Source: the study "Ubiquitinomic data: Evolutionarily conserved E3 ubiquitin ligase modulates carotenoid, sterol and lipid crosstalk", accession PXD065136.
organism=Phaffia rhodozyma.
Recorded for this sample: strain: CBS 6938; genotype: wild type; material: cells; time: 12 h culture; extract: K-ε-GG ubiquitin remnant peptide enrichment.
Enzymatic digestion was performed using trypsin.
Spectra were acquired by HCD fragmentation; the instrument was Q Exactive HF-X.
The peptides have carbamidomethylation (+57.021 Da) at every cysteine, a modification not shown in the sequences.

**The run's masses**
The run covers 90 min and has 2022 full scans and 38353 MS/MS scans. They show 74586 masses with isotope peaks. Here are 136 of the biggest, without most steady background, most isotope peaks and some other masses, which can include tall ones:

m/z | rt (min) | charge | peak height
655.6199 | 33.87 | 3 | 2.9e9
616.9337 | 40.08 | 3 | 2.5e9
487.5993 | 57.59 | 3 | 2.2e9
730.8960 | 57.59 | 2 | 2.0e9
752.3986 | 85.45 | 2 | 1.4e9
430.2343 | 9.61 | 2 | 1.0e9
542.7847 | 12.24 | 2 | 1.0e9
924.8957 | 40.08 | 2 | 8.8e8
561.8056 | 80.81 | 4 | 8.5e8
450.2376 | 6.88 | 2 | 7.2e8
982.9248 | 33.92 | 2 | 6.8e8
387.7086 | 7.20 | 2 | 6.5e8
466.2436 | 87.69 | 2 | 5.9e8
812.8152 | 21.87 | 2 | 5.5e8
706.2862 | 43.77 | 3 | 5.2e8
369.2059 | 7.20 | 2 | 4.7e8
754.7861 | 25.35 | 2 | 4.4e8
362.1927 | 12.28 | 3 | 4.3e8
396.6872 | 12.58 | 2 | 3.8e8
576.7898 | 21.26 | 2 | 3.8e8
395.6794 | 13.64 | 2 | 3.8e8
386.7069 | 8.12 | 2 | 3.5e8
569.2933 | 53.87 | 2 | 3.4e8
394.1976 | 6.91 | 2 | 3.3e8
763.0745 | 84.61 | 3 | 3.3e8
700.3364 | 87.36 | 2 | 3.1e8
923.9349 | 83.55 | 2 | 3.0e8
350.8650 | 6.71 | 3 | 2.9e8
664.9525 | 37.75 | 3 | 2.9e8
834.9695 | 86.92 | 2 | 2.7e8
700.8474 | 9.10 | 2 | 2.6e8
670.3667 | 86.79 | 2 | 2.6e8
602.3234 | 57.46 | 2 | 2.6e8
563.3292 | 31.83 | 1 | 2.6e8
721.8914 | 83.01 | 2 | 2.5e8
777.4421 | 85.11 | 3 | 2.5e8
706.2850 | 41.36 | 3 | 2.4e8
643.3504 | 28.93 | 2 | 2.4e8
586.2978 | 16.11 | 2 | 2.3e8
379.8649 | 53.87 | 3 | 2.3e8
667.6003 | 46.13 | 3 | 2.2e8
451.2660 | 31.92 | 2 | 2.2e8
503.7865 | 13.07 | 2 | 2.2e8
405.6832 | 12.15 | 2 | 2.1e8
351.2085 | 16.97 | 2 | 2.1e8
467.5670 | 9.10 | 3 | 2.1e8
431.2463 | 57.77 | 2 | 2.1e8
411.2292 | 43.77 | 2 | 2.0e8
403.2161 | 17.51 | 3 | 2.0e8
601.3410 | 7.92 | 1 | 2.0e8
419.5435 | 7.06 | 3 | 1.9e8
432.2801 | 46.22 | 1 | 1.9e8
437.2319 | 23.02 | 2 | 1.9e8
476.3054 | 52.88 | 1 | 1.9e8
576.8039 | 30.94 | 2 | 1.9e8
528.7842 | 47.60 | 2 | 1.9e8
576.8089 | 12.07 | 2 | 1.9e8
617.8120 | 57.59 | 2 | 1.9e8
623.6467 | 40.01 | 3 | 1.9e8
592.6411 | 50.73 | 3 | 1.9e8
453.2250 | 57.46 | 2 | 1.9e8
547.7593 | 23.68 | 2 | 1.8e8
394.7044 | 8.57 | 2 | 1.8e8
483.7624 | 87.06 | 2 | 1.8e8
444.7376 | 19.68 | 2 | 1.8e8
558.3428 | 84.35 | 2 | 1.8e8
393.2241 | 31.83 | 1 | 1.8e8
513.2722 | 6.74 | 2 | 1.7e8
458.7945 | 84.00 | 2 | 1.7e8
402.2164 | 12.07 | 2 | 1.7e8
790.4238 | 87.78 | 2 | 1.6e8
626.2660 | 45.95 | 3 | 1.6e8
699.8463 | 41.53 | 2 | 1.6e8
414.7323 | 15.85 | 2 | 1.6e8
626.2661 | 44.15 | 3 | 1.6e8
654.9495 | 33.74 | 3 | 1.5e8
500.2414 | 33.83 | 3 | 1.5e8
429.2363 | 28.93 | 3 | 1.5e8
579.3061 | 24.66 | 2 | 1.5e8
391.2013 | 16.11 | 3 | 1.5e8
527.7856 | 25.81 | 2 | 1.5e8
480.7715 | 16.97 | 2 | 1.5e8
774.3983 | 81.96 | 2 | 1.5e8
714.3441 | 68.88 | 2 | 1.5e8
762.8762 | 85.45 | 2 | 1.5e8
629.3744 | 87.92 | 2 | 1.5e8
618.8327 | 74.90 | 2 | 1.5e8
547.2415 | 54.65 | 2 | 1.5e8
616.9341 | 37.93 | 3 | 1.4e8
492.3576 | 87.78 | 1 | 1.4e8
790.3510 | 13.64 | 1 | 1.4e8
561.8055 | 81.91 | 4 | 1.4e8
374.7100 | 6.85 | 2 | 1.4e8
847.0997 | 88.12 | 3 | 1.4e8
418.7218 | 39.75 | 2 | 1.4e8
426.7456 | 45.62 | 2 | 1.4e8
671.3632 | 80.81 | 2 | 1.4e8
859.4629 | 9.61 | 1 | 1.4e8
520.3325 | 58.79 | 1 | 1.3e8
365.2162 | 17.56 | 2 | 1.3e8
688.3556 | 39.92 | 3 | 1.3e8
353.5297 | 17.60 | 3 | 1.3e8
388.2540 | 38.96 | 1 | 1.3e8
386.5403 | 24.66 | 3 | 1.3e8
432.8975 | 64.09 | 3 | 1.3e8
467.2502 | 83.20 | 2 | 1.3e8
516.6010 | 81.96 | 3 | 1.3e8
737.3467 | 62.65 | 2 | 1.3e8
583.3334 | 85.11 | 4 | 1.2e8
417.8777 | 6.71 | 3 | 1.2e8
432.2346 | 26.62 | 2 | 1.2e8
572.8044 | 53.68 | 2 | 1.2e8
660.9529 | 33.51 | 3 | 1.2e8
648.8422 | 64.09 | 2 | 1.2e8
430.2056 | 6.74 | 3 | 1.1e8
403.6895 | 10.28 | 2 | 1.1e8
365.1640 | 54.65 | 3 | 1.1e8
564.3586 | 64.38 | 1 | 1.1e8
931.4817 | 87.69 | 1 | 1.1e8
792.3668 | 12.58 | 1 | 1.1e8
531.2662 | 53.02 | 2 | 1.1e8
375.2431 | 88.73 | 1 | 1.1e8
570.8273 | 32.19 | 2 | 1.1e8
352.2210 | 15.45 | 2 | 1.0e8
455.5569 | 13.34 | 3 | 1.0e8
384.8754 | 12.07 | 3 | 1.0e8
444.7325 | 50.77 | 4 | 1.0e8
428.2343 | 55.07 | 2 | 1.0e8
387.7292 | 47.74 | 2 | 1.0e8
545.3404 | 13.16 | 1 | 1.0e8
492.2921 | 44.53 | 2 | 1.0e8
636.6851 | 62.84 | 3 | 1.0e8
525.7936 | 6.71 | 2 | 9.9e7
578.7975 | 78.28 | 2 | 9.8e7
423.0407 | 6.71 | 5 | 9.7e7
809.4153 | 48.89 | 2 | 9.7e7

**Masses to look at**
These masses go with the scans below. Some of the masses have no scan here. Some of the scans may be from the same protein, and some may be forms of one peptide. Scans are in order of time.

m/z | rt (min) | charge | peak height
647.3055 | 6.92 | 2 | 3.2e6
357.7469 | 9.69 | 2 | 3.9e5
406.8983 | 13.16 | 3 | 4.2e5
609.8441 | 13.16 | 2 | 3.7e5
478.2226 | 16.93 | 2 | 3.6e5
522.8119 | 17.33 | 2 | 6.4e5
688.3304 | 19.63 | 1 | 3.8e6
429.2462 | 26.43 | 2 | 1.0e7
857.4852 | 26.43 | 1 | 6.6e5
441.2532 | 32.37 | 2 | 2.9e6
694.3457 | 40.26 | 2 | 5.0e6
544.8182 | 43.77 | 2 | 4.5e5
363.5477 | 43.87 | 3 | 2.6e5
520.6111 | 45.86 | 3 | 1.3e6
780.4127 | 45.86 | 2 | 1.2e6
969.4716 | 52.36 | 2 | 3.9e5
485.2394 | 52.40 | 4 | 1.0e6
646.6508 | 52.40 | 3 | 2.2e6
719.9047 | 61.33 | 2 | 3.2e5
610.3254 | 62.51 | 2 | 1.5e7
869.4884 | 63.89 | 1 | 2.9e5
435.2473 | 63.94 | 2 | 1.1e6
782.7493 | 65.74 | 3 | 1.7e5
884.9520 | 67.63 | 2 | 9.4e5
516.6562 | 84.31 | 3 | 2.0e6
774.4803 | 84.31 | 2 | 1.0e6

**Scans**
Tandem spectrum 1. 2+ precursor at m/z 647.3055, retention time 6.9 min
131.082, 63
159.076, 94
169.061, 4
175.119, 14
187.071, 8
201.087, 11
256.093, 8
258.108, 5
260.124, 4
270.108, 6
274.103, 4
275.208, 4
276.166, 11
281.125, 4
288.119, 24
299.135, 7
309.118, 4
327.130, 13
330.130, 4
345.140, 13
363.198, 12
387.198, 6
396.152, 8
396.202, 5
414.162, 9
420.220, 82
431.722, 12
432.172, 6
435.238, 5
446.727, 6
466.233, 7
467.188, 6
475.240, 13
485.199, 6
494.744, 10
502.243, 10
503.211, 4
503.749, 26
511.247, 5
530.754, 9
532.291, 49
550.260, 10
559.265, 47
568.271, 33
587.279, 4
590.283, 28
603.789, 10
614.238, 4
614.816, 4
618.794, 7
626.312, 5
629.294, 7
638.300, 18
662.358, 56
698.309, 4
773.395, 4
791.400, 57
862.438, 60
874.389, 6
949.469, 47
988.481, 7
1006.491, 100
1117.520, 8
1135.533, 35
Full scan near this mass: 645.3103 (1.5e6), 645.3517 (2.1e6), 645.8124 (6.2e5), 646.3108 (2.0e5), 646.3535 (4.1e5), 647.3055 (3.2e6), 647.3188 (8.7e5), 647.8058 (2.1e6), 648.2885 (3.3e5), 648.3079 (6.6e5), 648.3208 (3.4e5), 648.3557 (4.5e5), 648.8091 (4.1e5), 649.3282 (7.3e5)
Annotation: 1006.491: y9 | 159.076: b2 | 420.220: y4 | 131.082: a2 | 862.438: y7 | 791.400: y6 | 662.358: y5 | 559.265: y10-H2O(2+) | 949.469: y8 | 1135.533: y10 | 568.271: y10(2+) | 503.749: y9(2+) | 288.119: b3 | 638.300: precursor-H2O(2+) | 175.119: y1 | 345.140: b4 | 327.130: b4-H2O | 475.240: y8(2+) | 363.198: y3 | 431.722: y7(2+) | 201.087: int(AE) | 276.166: y2 | 494.744: y9-H2O(2+) | 603.789: y11(2+) | 414.162: b5-H2O | 187.071: int(EG) | 1117.520: y10-H2O | 256.093: int(EGS-H2O) | 988.481: y9-H2O | 466.233: y8-H2O(2+) | 432.172: b5 | 485.199: b6-H2O | 270.108: b3-H2O | 874.389: b8 | 387.198: y6-H2O(2+) | 258.108: int(AEG) | 396.202: y6(2+) | 274.103: int(EGS) | 773.395: y6-H2O | 614.238: b7-H2O | 260.124: a3 | 503.211: b6 | 169.061: int(EG-H2O)
Hits:
  SAEGSAEK(+114.04)GSTR | very high
Source protein: Vigilin (A0A0F7SKU2, Phaffia rhodozyma)

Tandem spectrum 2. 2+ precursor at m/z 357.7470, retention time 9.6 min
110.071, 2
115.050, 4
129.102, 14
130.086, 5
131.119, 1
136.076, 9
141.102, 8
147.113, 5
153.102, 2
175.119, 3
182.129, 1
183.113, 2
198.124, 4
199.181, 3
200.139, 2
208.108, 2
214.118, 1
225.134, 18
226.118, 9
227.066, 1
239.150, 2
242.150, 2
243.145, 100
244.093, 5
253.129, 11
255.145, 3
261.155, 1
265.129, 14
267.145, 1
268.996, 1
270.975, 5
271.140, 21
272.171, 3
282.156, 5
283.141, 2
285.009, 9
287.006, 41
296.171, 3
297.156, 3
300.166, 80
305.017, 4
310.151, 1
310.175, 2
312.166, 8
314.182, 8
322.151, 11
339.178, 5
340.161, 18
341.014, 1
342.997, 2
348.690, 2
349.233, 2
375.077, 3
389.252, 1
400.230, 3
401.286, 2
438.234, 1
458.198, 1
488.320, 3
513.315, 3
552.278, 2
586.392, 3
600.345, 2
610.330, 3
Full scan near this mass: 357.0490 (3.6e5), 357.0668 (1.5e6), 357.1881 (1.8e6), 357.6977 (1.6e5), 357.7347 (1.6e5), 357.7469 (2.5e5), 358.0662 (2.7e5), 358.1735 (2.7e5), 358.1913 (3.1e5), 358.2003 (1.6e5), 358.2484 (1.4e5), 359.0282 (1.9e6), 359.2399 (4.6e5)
Annotation: 129.102: y1-H2O | 130.086: y1-NH3 | 147.113: y1 | 586.392: y6 | 349.233: precursor-NH3(2+) | 200.139: b2 | 183.113: b2-NH3 | 182.129: b2-H2O
Hits:
  KAILAAK | high
Source protein: Vigilin (A0A0F7SKU2, Phaffia rhodozyma)

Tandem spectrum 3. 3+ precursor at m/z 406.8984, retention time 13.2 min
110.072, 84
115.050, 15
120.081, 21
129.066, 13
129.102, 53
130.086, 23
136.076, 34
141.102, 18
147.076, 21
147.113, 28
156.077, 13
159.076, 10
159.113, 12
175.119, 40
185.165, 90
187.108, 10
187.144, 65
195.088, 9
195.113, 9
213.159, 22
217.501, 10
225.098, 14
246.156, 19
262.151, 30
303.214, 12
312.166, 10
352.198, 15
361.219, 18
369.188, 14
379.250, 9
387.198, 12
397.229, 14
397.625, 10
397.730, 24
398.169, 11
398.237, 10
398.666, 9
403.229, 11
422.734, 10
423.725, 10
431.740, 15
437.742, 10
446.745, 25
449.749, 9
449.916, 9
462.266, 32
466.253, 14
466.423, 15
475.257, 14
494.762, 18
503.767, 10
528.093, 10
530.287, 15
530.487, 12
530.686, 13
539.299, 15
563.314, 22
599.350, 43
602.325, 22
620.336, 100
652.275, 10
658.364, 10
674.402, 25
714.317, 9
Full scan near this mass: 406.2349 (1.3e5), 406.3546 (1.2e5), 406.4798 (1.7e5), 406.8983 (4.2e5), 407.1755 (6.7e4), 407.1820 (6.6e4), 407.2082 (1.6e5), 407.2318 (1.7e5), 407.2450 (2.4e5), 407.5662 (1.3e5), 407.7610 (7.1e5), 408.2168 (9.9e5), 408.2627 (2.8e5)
Annotation: 620.336: y6 | 185.165: a2 | 599.350: b5 | 175.119: y1 | 462.266: y4 | 262.151: y2 | 602.325: y6-H2O | 213.159: b2 | 563.314: y5 | 494.762: y9-H2O(2+) | 361.219: y3 | 431.740: y7(2+) | 369.188: int(GSK(+114.04)-H2O) | 475.257: y8(2+) | 466.253: y8-H2O(2+) | 387.198: int(GSK(+114.04)) | 503.767: y9(2+) | 422.734: y7-H2O(2+)
Hits:
  IVGSK(+114.04)GTTVSR | very high
Source protein: Vigilin (A0A0F7SKU2, Phaffia rhodozyma)

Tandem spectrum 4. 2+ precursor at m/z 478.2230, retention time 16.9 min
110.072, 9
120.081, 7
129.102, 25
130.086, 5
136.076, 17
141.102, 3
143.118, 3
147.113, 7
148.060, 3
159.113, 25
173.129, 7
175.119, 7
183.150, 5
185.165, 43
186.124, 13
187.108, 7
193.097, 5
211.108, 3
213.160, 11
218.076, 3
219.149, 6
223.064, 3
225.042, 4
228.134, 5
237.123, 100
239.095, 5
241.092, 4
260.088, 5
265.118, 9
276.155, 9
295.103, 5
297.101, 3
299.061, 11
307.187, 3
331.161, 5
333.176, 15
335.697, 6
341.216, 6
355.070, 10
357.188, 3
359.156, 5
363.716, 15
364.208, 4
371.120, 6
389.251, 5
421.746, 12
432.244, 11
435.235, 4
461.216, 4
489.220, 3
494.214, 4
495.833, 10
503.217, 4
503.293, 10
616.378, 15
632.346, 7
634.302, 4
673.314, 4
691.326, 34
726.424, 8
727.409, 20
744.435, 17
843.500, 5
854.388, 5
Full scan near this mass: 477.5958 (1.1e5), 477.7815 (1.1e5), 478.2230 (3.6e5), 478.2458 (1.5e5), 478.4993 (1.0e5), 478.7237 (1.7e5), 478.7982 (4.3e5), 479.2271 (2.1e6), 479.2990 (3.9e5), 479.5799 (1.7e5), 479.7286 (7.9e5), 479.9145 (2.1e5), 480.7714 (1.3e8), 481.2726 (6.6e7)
Annotation: 237.123: a2 | 691.326: y7 | 136.076: imm. Y | 333.176: y3 | 432.244: y4 | 276.155: y2 | 265.118: b2 | 359.156: int(GSDV) | 260.088: int(GSD) | 854.388: y8 | 634.302: y6 | 673.314: y7-H2O | 148.060: y1
Hits:
  TYGSDVGKE | very high
Source protein: Vigilin (A0A0F7SKU2, Phaffia rhodozyma)

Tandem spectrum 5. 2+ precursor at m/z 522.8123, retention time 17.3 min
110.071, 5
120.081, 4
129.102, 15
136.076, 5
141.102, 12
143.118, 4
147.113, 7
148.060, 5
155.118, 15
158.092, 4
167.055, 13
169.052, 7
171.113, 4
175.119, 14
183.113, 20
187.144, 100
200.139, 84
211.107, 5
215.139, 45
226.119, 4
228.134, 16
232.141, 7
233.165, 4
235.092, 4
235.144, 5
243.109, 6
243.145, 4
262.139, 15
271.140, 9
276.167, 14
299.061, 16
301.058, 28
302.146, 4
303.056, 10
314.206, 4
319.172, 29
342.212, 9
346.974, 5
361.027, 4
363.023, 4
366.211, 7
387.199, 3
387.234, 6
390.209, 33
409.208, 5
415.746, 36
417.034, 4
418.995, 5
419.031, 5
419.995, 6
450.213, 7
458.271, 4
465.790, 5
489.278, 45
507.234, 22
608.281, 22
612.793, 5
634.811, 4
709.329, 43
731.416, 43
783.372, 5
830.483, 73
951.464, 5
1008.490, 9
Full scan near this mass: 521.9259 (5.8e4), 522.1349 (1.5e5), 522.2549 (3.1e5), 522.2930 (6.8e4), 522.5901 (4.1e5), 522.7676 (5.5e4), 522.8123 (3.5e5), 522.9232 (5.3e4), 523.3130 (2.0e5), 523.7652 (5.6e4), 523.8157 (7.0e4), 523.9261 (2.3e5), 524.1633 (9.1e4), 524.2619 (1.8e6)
Annotation: 187.144: a2 | 830.483: y7 | 215.139: b2 | 489.278: y5 | 731.416: y6 | 415.746: y7(2+) | 390.209: y4 | 319.172: y3 | 228.134: int(VAG) | 175.119: y1 | 342.212: int(VK(+114.04)) | 366.211: y6(2+) | 158.092: y1-NH3 | 143.118: int(VA-CO) | 314.206: b3 | 302.146: y3-NH3 | 171.113: int(VA)
Hits:
  TIVK(+114.04)VAGSR | very high
Source protein: Vigilin (A0A0F7SKU2, Phaffia rhodozyma)

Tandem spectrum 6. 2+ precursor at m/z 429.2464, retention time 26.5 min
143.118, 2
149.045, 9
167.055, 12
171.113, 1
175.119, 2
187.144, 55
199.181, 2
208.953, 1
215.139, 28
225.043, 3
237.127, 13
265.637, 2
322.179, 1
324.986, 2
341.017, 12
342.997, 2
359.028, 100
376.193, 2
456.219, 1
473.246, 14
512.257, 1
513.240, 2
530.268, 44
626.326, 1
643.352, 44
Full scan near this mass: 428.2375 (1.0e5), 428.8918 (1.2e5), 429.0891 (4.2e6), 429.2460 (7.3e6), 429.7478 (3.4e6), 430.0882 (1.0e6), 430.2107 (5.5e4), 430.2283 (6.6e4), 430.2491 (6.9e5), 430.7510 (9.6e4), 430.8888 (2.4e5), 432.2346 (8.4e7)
Annotation: 187.144: a2 | 530.268: y6 | 643.352: y7 | 215.139: b2 | 473.246: y5 | 237.127: y5(2+) | 376.193: y4 | 513.240: y6-NH3 | 265.637: y6(2+) | 143.118: int(IG-CO) | 175.119: y1 | 512.257: y6-H2O | 456.219: y5-NH3 | 171.113: int(IG) | 626.326: y7-NH3 | 322.179: y7(2+)
Hits:
  TLIGPGGSR | very high
Source protein: Vigilin (A0A0F7SKU2, Phaffia rhodozyma)

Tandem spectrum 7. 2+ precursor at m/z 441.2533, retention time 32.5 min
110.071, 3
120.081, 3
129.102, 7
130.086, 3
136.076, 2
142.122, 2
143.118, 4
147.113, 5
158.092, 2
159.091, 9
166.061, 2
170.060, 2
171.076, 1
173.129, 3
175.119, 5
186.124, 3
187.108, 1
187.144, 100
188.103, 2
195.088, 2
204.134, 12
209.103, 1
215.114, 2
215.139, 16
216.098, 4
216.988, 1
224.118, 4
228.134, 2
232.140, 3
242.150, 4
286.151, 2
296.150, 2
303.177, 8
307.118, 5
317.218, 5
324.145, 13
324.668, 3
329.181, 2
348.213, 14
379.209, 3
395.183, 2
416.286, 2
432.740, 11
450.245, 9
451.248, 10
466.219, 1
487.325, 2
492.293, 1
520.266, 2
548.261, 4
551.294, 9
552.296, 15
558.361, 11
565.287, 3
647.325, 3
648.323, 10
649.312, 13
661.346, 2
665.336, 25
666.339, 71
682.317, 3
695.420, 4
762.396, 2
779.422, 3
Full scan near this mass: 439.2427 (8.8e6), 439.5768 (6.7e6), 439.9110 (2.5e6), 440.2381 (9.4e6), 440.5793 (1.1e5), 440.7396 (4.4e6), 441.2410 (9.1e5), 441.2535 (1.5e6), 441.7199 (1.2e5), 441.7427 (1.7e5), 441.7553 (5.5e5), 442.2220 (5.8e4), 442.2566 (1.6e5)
Annotation: 348.213: y7(2+) | 324.145: b2 | 204.134: y2 | 558.361: y6 | 432.740: precursor-NH3(2+) | 159.091: imm. W | 129.102: y1-H2O | 317.218: y3 | 147.113: y1 | 242.150: int(AAV) | 695.420: y7 | 186.124: y2-H2O | 130.086: y1-NH3 | 565.287: b5 | 379.209: int(HAAV) | 110.071: imm. H | 487.325: y5 | 395.183: b3 | 416.286: y4 | 296.150: a2 | 466.219: b4 | 187.108: y2-NH3
Hits:
  WHAAVIGK | very high
Source protein: Vigilin (A0A0F7SKU2, Phaffia rhodozyma)

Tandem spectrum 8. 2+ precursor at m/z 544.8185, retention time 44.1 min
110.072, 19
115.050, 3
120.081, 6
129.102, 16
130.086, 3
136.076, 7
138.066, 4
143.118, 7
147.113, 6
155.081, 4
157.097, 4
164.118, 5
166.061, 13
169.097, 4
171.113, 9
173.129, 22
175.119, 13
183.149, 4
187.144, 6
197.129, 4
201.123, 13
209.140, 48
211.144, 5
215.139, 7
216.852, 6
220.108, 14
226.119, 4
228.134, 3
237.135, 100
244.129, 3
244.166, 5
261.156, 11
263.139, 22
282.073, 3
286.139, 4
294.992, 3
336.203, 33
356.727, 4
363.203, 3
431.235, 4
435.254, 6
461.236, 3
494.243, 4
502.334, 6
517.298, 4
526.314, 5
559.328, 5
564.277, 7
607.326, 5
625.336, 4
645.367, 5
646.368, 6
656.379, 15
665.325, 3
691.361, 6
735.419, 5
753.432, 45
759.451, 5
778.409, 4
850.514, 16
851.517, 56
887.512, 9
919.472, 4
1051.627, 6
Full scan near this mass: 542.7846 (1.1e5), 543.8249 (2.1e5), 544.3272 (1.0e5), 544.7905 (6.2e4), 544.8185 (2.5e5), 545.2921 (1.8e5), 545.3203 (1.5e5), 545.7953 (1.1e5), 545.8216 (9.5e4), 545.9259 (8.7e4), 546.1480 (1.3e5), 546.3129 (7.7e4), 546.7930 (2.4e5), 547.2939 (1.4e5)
Annotation: 237.135: b2 | 209.140: a2 | 753.432: y7 | 336.203: b3 | 110.072: imm. H | 129.102: y1-H2O | 656.379: y6 | 147.113: y1 | 607.326: int(PPPAML) | 559.328: y5 | 494.243: int(PPPAM) | 130.086: y1-NH3 | 363.203: int(PPPA)
Hits:
  VHVPPPAMLK | very high
Source protein: Vigilin (A0A0F7SKU2, Phaffia rhodozyma)

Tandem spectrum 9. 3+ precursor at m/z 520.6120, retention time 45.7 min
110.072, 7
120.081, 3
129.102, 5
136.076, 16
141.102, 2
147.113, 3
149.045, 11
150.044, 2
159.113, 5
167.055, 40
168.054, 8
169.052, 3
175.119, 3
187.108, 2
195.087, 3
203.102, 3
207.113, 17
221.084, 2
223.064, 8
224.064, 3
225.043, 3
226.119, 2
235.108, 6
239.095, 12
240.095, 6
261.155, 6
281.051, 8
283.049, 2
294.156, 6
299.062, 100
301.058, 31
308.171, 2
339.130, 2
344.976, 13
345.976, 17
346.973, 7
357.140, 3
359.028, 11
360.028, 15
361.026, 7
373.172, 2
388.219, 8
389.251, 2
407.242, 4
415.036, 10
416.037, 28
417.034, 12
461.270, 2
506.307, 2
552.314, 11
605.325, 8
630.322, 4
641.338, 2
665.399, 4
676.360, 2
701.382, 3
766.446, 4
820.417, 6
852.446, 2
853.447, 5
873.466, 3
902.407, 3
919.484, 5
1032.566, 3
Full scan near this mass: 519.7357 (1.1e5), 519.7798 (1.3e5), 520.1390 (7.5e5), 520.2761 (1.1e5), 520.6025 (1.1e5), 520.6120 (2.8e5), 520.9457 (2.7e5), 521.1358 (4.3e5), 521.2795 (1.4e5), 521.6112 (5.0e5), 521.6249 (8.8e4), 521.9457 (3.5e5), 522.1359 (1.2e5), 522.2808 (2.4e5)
Annotation: 207.113: a2 | 136.076: imm. Y | 605.325: y6 | 110.072: imm. H | 261.155: y2 | 235.108: b2 | 820.417: y9 | 129.102: y1-H2O | 919.484: y10 | 147.113: y1 | 1032.566: y11 | 641.338: b6 | 461.270: y4 | 676.360: y7
Hits:
  AYVGHLVGSAGSSINK | very high
Source protein: Vigilin (A0A0F7SKU2, Phaffia rhodozyma)

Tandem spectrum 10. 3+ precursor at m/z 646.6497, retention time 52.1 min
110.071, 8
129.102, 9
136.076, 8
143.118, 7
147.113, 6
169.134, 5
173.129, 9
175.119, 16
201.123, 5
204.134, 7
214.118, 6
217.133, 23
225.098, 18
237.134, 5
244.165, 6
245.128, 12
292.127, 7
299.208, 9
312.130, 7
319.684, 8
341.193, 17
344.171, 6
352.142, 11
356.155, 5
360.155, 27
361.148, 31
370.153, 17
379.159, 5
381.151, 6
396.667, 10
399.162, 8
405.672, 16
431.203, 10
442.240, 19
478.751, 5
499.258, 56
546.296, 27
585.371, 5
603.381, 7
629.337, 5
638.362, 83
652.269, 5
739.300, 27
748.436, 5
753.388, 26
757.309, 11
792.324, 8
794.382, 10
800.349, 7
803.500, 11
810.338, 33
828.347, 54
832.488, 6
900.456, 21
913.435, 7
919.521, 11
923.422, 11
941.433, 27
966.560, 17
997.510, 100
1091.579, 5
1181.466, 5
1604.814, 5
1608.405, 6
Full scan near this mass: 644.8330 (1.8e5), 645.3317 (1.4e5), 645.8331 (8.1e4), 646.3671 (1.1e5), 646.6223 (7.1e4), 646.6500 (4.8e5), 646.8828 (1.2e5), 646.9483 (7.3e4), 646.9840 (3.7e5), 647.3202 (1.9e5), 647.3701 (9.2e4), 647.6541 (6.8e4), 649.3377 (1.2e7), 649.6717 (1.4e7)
Annotation: 997.510: y9 | 638.362: y6 | 499.258: y9(2+) | 828.347: b9 | 810.338: b9-H2O | 941.433: b10 | 360.155: int(PFD) | 739.300: b8-H2O | 753.388: y7 | 217.133: int(PF-CO) | 900.456: y8 | 442.240: y4 | 225.098: b2 | 370.153: b8-H2O(2+) | 341.193: y3 | 405.672: b9-H2O(2+) | 245.128: int(PF) | 757.309: b8 | 923.422: b10-H2O | 129.102: y1-H2O | 173.129: int(VT-CO) | 399.162: b4 | 319.684: y6(2+) | 110.071: imm. H | 913.435: a10 | 292.127: b6(2+) | 800.349: a9 | 204.134: y2 | 312.130: b3 | 147.113: y1 | 381.151: b4-H2O | 652.269: b7-H2O | 201.123: int(VT) | 379.159: b8(2+)
Hits:
  SHSSPSSSALPFDPVTHGK | very high
Source protein: Vigilin (A0A0F7SKU2, Phaffia rhodozyma)

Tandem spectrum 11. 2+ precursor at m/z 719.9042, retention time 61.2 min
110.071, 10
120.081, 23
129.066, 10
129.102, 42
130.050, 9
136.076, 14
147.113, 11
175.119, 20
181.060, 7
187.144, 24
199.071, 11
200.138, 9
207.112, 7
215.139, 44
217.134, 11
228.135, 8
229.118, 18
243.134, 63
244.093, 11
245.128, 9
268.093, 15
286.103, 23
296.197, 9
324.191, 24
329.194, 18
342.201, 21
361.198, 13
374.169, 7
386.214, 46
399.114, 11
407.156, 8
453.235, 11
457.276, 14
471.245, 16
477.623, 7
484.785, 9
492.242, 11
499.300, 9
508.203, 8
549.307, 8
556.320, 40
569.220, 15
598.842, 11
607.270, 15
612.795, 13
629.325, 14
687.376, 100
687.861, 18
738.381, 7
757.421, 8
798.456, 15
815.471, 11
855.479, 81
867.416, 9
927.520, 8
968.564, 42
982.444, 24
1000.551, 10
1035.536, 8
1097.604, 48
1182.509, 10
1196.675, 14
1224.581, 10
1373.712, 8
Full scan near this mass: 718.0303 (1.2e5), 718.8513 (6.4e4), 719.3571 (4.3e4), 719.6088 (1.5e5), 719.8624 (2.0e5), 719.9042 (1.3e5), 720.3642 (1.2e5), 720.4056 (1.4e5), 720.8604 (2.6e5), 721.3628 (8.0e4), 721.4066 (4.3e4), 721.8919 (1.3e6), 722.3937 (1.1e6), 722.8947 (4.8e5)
Annotation: 855.479: y8 | 243.134: b2 | 1097.604: y10 | 386.214: y4 | 215.139: a2 | 968.564: y9 | 556.320: y6 | 324.191: b3-H2O | 342.201: b3 | 175.119: y1 | 329.194: y3 | 229.118: int(VE) | 471.245: b4 | 798.456: y7 | 1196.675: y11 | 598.842: y11(2+) | 453.235: b4-H2O | 499.300: y5 | 484.785: y9(2+) | 228.135: int(GLG) | 549.307: y10(2+)
Hits:
  ELVELGK(+114.04)GLGPGR | very high
Source protein: Vigilin (A0A0F7SKU2, Phaffia rhodozyma)

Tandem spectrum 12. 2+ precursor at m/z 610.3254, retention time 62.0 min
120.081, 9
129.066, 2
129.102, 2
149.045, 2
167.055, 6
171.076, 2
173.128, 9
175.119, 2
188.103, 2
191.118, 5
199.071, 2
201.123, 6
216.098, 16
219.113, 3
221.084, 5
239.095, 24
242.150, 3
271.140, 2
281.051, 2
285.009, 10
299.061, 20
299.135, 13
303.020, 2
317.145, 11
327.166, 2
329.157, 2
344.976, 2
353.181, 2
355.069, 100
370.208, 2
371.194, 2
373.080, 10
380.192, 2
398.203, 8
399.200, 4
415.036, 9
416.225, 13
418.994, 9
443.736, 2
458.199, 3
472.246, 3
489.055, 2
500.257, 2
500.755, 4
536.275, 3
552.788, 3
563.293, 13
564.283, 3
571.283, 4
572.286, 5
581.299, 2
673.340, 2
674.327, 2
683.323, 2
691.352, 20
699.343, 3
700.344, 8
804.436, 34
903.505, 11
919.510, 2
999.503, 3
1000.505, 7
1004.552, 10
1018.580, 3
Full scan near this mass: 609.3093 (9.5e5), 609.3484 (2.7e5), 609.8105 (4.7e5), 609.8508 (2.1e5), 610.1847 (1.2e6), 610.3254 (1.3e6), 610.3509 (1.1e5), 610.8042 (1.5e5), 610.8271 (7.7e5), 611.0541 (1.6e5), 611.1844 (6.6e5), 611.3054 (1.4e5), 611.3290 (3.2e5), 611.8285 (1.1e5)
Annotation: 691.352: y6 | 216.098: b2 | 299.135: b3-H2O | 416.225: y4 | 563.293: y5 | 317.145: b3 | 903.505: y8 | 1004.552: y9 | 120.081: imm. F | 398.203: b4-H2O | 399.200: y4-NH3 | 674.327: y6-NH3 | 175.119: y1 | 673.340: y6-H2O | 188.103: a2 | 199.071: b2-NH3
Hits:
  TNTVIQFPGSR | very high
Source protein: Vigilin (A0A0F7SKU2, Phaffia rhodozyma)

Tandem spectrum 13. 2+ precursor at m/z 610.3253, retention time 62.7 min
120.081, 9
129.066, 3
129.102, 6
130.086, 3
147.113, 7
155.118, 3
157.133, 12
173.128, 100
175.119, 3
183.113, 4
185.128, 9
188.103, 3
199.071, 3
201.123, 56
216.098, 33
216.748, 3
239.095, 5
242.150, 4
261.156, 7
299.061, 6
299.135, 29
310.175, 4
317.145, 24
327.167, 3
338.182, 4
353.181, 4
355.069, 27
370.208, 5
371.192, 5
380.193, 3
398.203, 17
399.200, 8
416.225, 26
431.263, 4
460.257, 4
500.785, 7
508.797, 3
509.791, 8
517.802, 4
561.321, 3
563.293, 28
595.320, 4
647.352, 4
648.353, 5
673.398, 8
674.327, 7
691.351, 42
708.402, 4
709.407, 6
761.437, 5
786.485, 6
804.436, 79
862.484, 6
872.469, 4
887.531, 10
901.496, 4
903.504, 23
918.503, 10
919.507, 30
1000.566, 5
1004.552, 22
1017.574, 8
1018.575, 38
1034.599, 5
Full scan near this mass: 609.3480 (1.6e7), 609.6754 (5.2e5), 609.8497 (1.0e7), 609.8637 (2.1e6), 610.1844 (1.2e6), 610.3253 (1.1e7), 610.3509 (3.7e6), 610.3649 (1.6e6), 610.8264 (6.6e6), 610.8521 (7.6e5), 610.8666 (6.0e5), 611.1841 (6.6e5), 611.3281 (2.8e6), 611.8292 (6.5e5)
Same precursor as scan 12. The peaks in common include scan 12's b2, b3, y1, y4, y5, y6, y8 and y9.
Annotation: 173.128: int(TV-CO) | 201.123: int(TV) | 691.351: y6 | 216.098: b2 | 299.135: b3-H2O | 563.293: y5 | 416.225: y4 | 317.145: b3 | 903.504: y8 | 1004.552: y9 | 398.203: b4-H2O | 120.081: imm. F | 399.200: y4-NH3 | 674.327: y6-NH3 | 242.150: int(IQ) | 183.113: int(TV-H2O) | 188.103: a2 | 175.119: y1 | 199.071: b2-NH3
Hits:
  TNTVIQFPGSR | very high
Source protein: Vigilin (A0A0F7SKU2, Phaffia rhodozyma)

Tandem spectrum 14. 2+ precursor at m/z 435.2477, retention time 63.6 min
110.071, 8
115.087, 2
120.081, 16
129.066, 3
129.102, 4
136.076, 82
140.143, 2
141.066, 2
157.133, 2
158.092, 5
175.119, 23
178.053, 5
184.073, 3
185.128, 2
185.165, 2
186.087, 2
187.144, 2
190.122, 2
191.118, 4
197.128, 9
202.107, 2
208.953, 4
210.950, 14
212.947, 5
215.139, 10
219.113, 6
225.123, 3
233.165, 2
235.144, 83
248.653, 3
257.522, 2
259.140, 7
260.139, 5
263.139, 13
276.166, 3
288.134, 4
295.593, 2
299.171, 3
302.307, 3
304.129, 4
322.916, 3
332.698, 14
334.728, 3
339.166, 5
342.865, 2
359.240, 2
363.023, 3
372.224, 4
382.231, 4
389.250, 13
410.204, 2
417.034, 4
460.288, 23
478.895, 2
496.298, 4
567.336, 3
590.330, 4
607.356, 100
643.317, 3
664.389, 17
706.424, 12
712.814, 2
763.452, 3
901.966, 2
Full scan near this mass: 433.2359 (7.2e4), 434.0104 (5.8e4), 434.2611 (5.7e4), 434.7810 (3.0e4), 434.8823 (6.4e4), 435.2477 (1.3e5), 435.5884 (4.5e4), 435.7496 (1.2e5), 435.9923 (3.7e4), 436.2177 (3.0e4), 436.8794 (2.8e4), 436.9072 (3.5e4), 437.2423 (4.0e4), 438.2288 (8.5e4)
Annotation: 607.356: y5 | 235.144: a2 | 136.076: imm. Y | 175.119: y1 | 460.288: y4 | 120.081: imm. F | 263.139: b2 | 389.250: y3 | 706.424: y6 | 215.139: int(IT) | 197.128: int(IT-H2O) | 259.140: y2-NH3 | 219.113: int(FA) | 158.092: y1-NH3 | 372.224: y3-NH3 | 191.118: int(FA-CO) | 590.330: y5-NH3 | 276.166: y2 | 157.133: int(AI-CO) | 185.128: int(AI) | 410.204: b3 | 187.144: int(IT-CO)
Hits:
  YVFAITR | very high
Source protein: Vigilin (A0A0F7SKU2, Phaffia rhodozyma)

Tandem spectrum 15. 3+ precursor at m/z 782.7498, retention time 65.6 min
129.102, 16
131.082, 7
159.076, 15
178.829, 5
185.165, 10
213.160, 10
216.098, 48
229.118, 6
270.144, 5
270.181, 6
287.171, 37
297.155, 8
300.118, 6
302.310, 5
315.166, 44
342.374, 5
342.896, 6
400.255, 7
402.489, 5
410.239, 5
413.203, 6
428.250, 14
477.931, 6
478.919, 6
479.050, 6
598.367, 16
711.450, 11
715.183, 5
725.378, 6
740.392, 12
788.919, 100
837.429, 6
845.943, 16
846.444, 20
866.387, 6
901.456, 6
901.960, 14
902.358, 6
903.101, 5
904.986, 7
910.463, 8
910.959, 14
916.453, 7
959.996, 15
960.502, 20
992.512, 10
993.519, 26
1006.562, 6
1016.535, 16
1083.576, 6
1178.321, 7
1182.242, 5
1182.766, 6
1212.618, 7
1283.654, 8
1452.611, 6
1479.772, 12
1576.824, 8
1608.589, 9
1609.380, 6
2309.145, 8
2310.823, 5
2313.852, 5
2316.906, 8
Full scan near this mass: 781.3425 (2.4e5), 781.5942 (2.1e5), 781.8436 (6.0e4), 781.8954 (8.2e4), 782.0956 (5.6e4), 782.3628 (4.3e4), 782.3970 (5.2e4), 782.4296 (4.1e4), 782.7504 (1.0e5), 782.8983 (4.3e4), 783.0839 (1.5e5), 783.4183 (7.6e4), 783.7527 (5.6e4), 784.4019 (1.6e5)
Annotation: 788.919: y14(2+) | 216.098: b3 | 315.166: b4 | 287.171: a4 | 960.502: y17(2+)+i | 846.444: y15(2+)+i | 129.102: y1-H2O | 845.943: y15(2+) | 1016.535: y18(2+) | 598.367: y5 | 959.996: y17(2+) | 159.076: b2 | 910.959: y16(2+)+i | 428.250: b5 | 1479.772: y13 | 740.392: y13(2+) | 711.450: y6 | 185.165: int(VI-CO) | 213.160: int(VI) | 992.512: b19-H2O(2+) | 1576.824: y14 | 910.463: y16(2+) | 1283.654: y11 | 297.155: b4-H2O | 400.255: a5 | 131.082: a2 | 1212.618: y10 | 837.429: y15-NH3(2+) | 901.456: y16-H2O(2+) | 1083.576: y9 | 270.181: int(GVI) | 229.118: int(VE) | 410.239: b5-H2O
Hits:
  SAGVIVENPPVAEQEDLPRPTK | very high
Source protein: Vigilin (A0A0F7SKU2, Phaffia rhodozyma)

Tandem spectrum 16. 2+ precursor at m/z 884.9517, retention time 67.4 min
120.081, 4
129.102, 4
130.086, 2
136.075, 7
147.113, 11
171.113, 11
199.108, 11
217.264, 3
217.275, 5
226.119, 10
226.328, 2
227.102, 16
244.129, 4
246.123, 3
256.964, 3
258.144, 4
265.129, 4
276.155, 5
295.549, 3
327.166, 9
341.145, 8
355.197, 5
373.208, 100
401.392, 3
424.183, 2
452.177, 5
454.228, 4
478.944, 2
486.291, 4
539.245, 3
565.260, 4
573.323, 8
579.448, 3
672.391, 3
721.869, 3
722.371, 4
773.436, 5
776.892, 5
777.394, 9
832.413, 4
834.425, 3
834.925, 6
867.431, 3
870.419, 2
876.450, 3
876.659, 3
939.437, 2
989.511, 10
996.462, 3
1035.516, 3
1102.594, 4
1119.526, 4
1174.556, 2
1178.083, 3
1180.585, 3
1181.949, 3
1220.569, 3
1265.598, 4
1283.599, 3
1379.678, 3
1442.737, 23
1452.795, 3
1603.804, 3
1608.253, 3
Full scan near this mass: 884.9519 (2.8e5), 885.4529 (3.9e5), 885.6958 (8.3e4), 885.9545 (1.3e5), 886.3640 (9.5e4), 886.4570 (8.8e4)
Annotation: 373.208: y3 | 1442.737: y13 | 227.102: int(PE) | 199.108: b2 | 171.113: a2 | 147.113: y1 | 226.119: int(PQ) | 989.511: y9 | 777.394: y14-NH3(2+) | 327.166: b3 | 573.323: y5 | 341.145: int(QPD) | 276.155: y2 | 355.197: y3-H2O | 776.892: y14-H2O(2+) | 773.436: y7 | 722.371: y13(2+)+i | 486.291: y4 | 129.102: y1-H2O | 258.144: y2-H2O | 454.228: int(PDQL) | 1102.594: y10 | 1265.598: b12-H2O | 539.245: b5 | 721.869: y13(2+) | 996.462: b9 | 1283.599: b12 | 834.425: y15(2+) | 1379.678: b13-NH3 | 672.391: y6 | 130.086: y1-NH3
Hits:
  TPQPDQLSETVSIPEK | very high
Source protein: Vigilin (A0A0F7SKU2, Phaffia rhodozyma)

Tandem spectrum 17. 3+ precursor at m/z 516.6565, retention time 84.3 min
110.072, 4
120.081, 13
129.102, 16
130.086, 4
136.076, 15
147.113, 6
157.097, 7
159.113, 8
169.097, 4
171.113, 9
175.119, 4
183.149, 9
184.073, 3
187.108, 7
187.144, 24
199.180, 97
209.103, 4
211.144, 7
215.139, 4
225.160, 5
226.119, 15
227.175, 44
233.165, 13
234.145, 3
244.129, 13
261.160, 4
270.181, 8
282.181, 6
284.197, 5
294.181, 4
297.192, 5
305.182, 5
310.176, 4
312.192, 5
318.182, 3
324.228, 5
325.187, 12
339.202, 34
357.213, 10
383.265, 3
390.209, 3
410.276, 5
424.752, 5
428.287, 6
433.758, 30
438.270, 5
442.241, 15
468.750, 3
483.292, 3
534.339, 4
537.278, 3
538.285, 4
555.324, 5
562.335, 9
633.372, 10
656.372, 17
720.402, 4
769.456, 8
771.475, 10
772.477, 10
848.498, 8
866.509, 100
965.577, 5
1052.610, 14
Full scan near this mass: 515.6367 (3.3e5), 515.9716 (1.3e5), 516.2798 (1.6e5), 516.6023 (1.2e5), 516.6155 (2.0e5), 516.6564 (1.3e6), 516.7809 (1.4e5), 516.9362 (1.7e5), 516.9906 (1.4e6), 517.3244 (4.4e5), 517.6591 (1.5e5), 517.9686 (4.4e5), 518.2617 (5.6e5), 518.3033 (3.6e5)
Annotation: 866.509: y8 | 199.180: a2 | 227.175: b2 | 433.758: y8(2+) | 187.144: int(LT-CO) | 656.372: y6 | 129.102: y1-H2O | 442.241: y4 | 226.119: int(GVS-H2O) | 1052.610: y10 | 244.129: int(GVS) | 633.372: int(PLTLHA) | 357.213: int(LGVS) | 183.149: int(PL-CO) | 171.113: int(LG) | 562.335: int(PLTLH) | 270.181: int(LGV) | 159.113: int(VS-CO) | 848.498: y8-H2O | 769.456: y7 | 157.097: int(GV) | 211.144: int(PL) | 187.108: int(VS) | 147.113: y1 | 555.324: y5 | 965.577: y9 | 424.752: y8-H2O(2+) | 284.197: int(ILG) | 305.182: y3 | 312.192: int(PLT) | 110.072: imm. H | 215.139: int(LT) | 294.181: int(PLT-H2O) | 209.103: int(HA) | 130.086: y1-NH3 | 169.097: int(VS-H2O) | 234.145: y2 | 383.265: int(ILGV) | 483.292: y9(2+)
Hits:
  IILGVSVPLTLHASK | very high
Source protein: Vigilin (A0A0F7SKU2, Phaffia rhodozyma)

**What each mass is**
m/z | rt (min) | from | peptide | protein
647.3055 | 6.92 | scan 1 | SAEGSAEK(+114.04)GSTR | Vigilin (A0A0F7SKU2)
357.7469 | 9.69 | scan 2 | KAILAAK | Vigilin (A0A0F7SKU2)
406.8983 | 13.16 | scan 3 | IVGSK(+114.04)GTTVSR | Vigilin (A0A0F7SKU2)
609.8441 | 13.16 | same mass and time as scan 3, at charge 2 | IVGSK(+114.04)GTTVSR | Vigilin (A0A0F7SKU2)
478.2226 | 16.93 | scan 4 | TYGSDVGKE | Vigilin (A0A0F7SKU2)
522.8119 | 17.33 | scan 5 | TIVK(+114.04)VAGSR | Vigilin (A0A0F7SKU2)
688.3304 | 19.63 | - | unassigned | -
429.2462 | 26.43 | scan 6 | TLIGPGGSR | Vigilin (A0A0F7SKU2)
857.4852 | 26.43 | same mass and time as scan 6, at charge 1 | TLIGPGGSR | Vigilin (A0A0F7SKU2)
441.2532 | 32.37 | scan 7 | WHAAVIGK | Vigilin (A0A0F7SKU2)
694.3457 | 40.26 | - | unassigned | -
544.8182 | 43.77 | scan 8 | VHVPPPAMLK | Vigilin (A0A0F7SKU2)
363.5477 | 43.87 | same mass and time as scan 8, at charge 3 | VHVPPPAMLK | Vigilin (A0A0F7SKU2)
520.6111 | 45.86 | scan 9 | AYVGHLVGSAGSSINK | Vigilin (A0A0F7SKU2)
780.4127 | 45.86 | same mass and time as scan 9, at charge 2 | AYVGHLVGSAGSSINK | Vigilin (A0A0F7SKU2)
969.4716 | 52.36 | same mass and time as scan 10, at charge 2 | SHSSPSSSALPFDPVTHGK | Vigilin (A0A0F7SKU2)
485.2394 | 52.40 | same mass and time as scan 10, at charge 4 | SHSSPSSSALPFDPVTHGK | Vigilin (A0A0F7SKU2)
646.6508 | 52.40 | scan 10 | SHSSPSSSALPFDPVTHGK | Vigilin (A0A0F7SKU2)
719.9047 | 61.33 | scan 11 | ELVELGK(+114.04)GLGPGR | Vigilin (A0A0F7SKU2)
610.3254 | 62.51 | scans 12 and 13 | TNTVIQFPGSR | Vigilin (A0A0F7SKU2)
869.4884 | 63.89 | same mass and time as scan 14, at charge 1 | YVFAITR | Vigilin (A0A0F7SKU2)
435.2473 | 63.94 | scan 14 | YVFAITR | Vigilin (A0A0F7SKU2)
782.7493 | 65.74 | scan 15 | SAGVIVENPPVAEQEDLPRPTK | Vigilin (A0A0F7SKU2)
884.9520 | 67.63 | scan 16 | TPQPDQLSETVSIPEK | Vigilin (A0A0F7SKU2)
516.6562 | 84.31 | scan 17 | IILGVSVPLTLHASK | Vigilin (A0A0F7SKU2)
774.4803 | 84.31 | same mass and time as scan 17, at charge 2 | IILGVSVPLTLHASK | Vigilin (A0A0F7SKU2)

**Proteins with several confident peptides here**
- Scans 1, 2, 3, 4, 5, 6, 7, 8, 9, 10, 11, 12, 13, 14, 15, 16 and 17: 16 peptides of Vigilin (A0A0F7SKU2, Phaffia rhodozyma). These scans cover residues 288-296, 299-308, 450-468, 523-535, 640-647, 718-733, 924-930, 957-965, 1025-1039, 1054-1064, 1085-1093, 1116-1138, 1147-1168, 1170-1181 and 1269-1279 of its 1324 residues.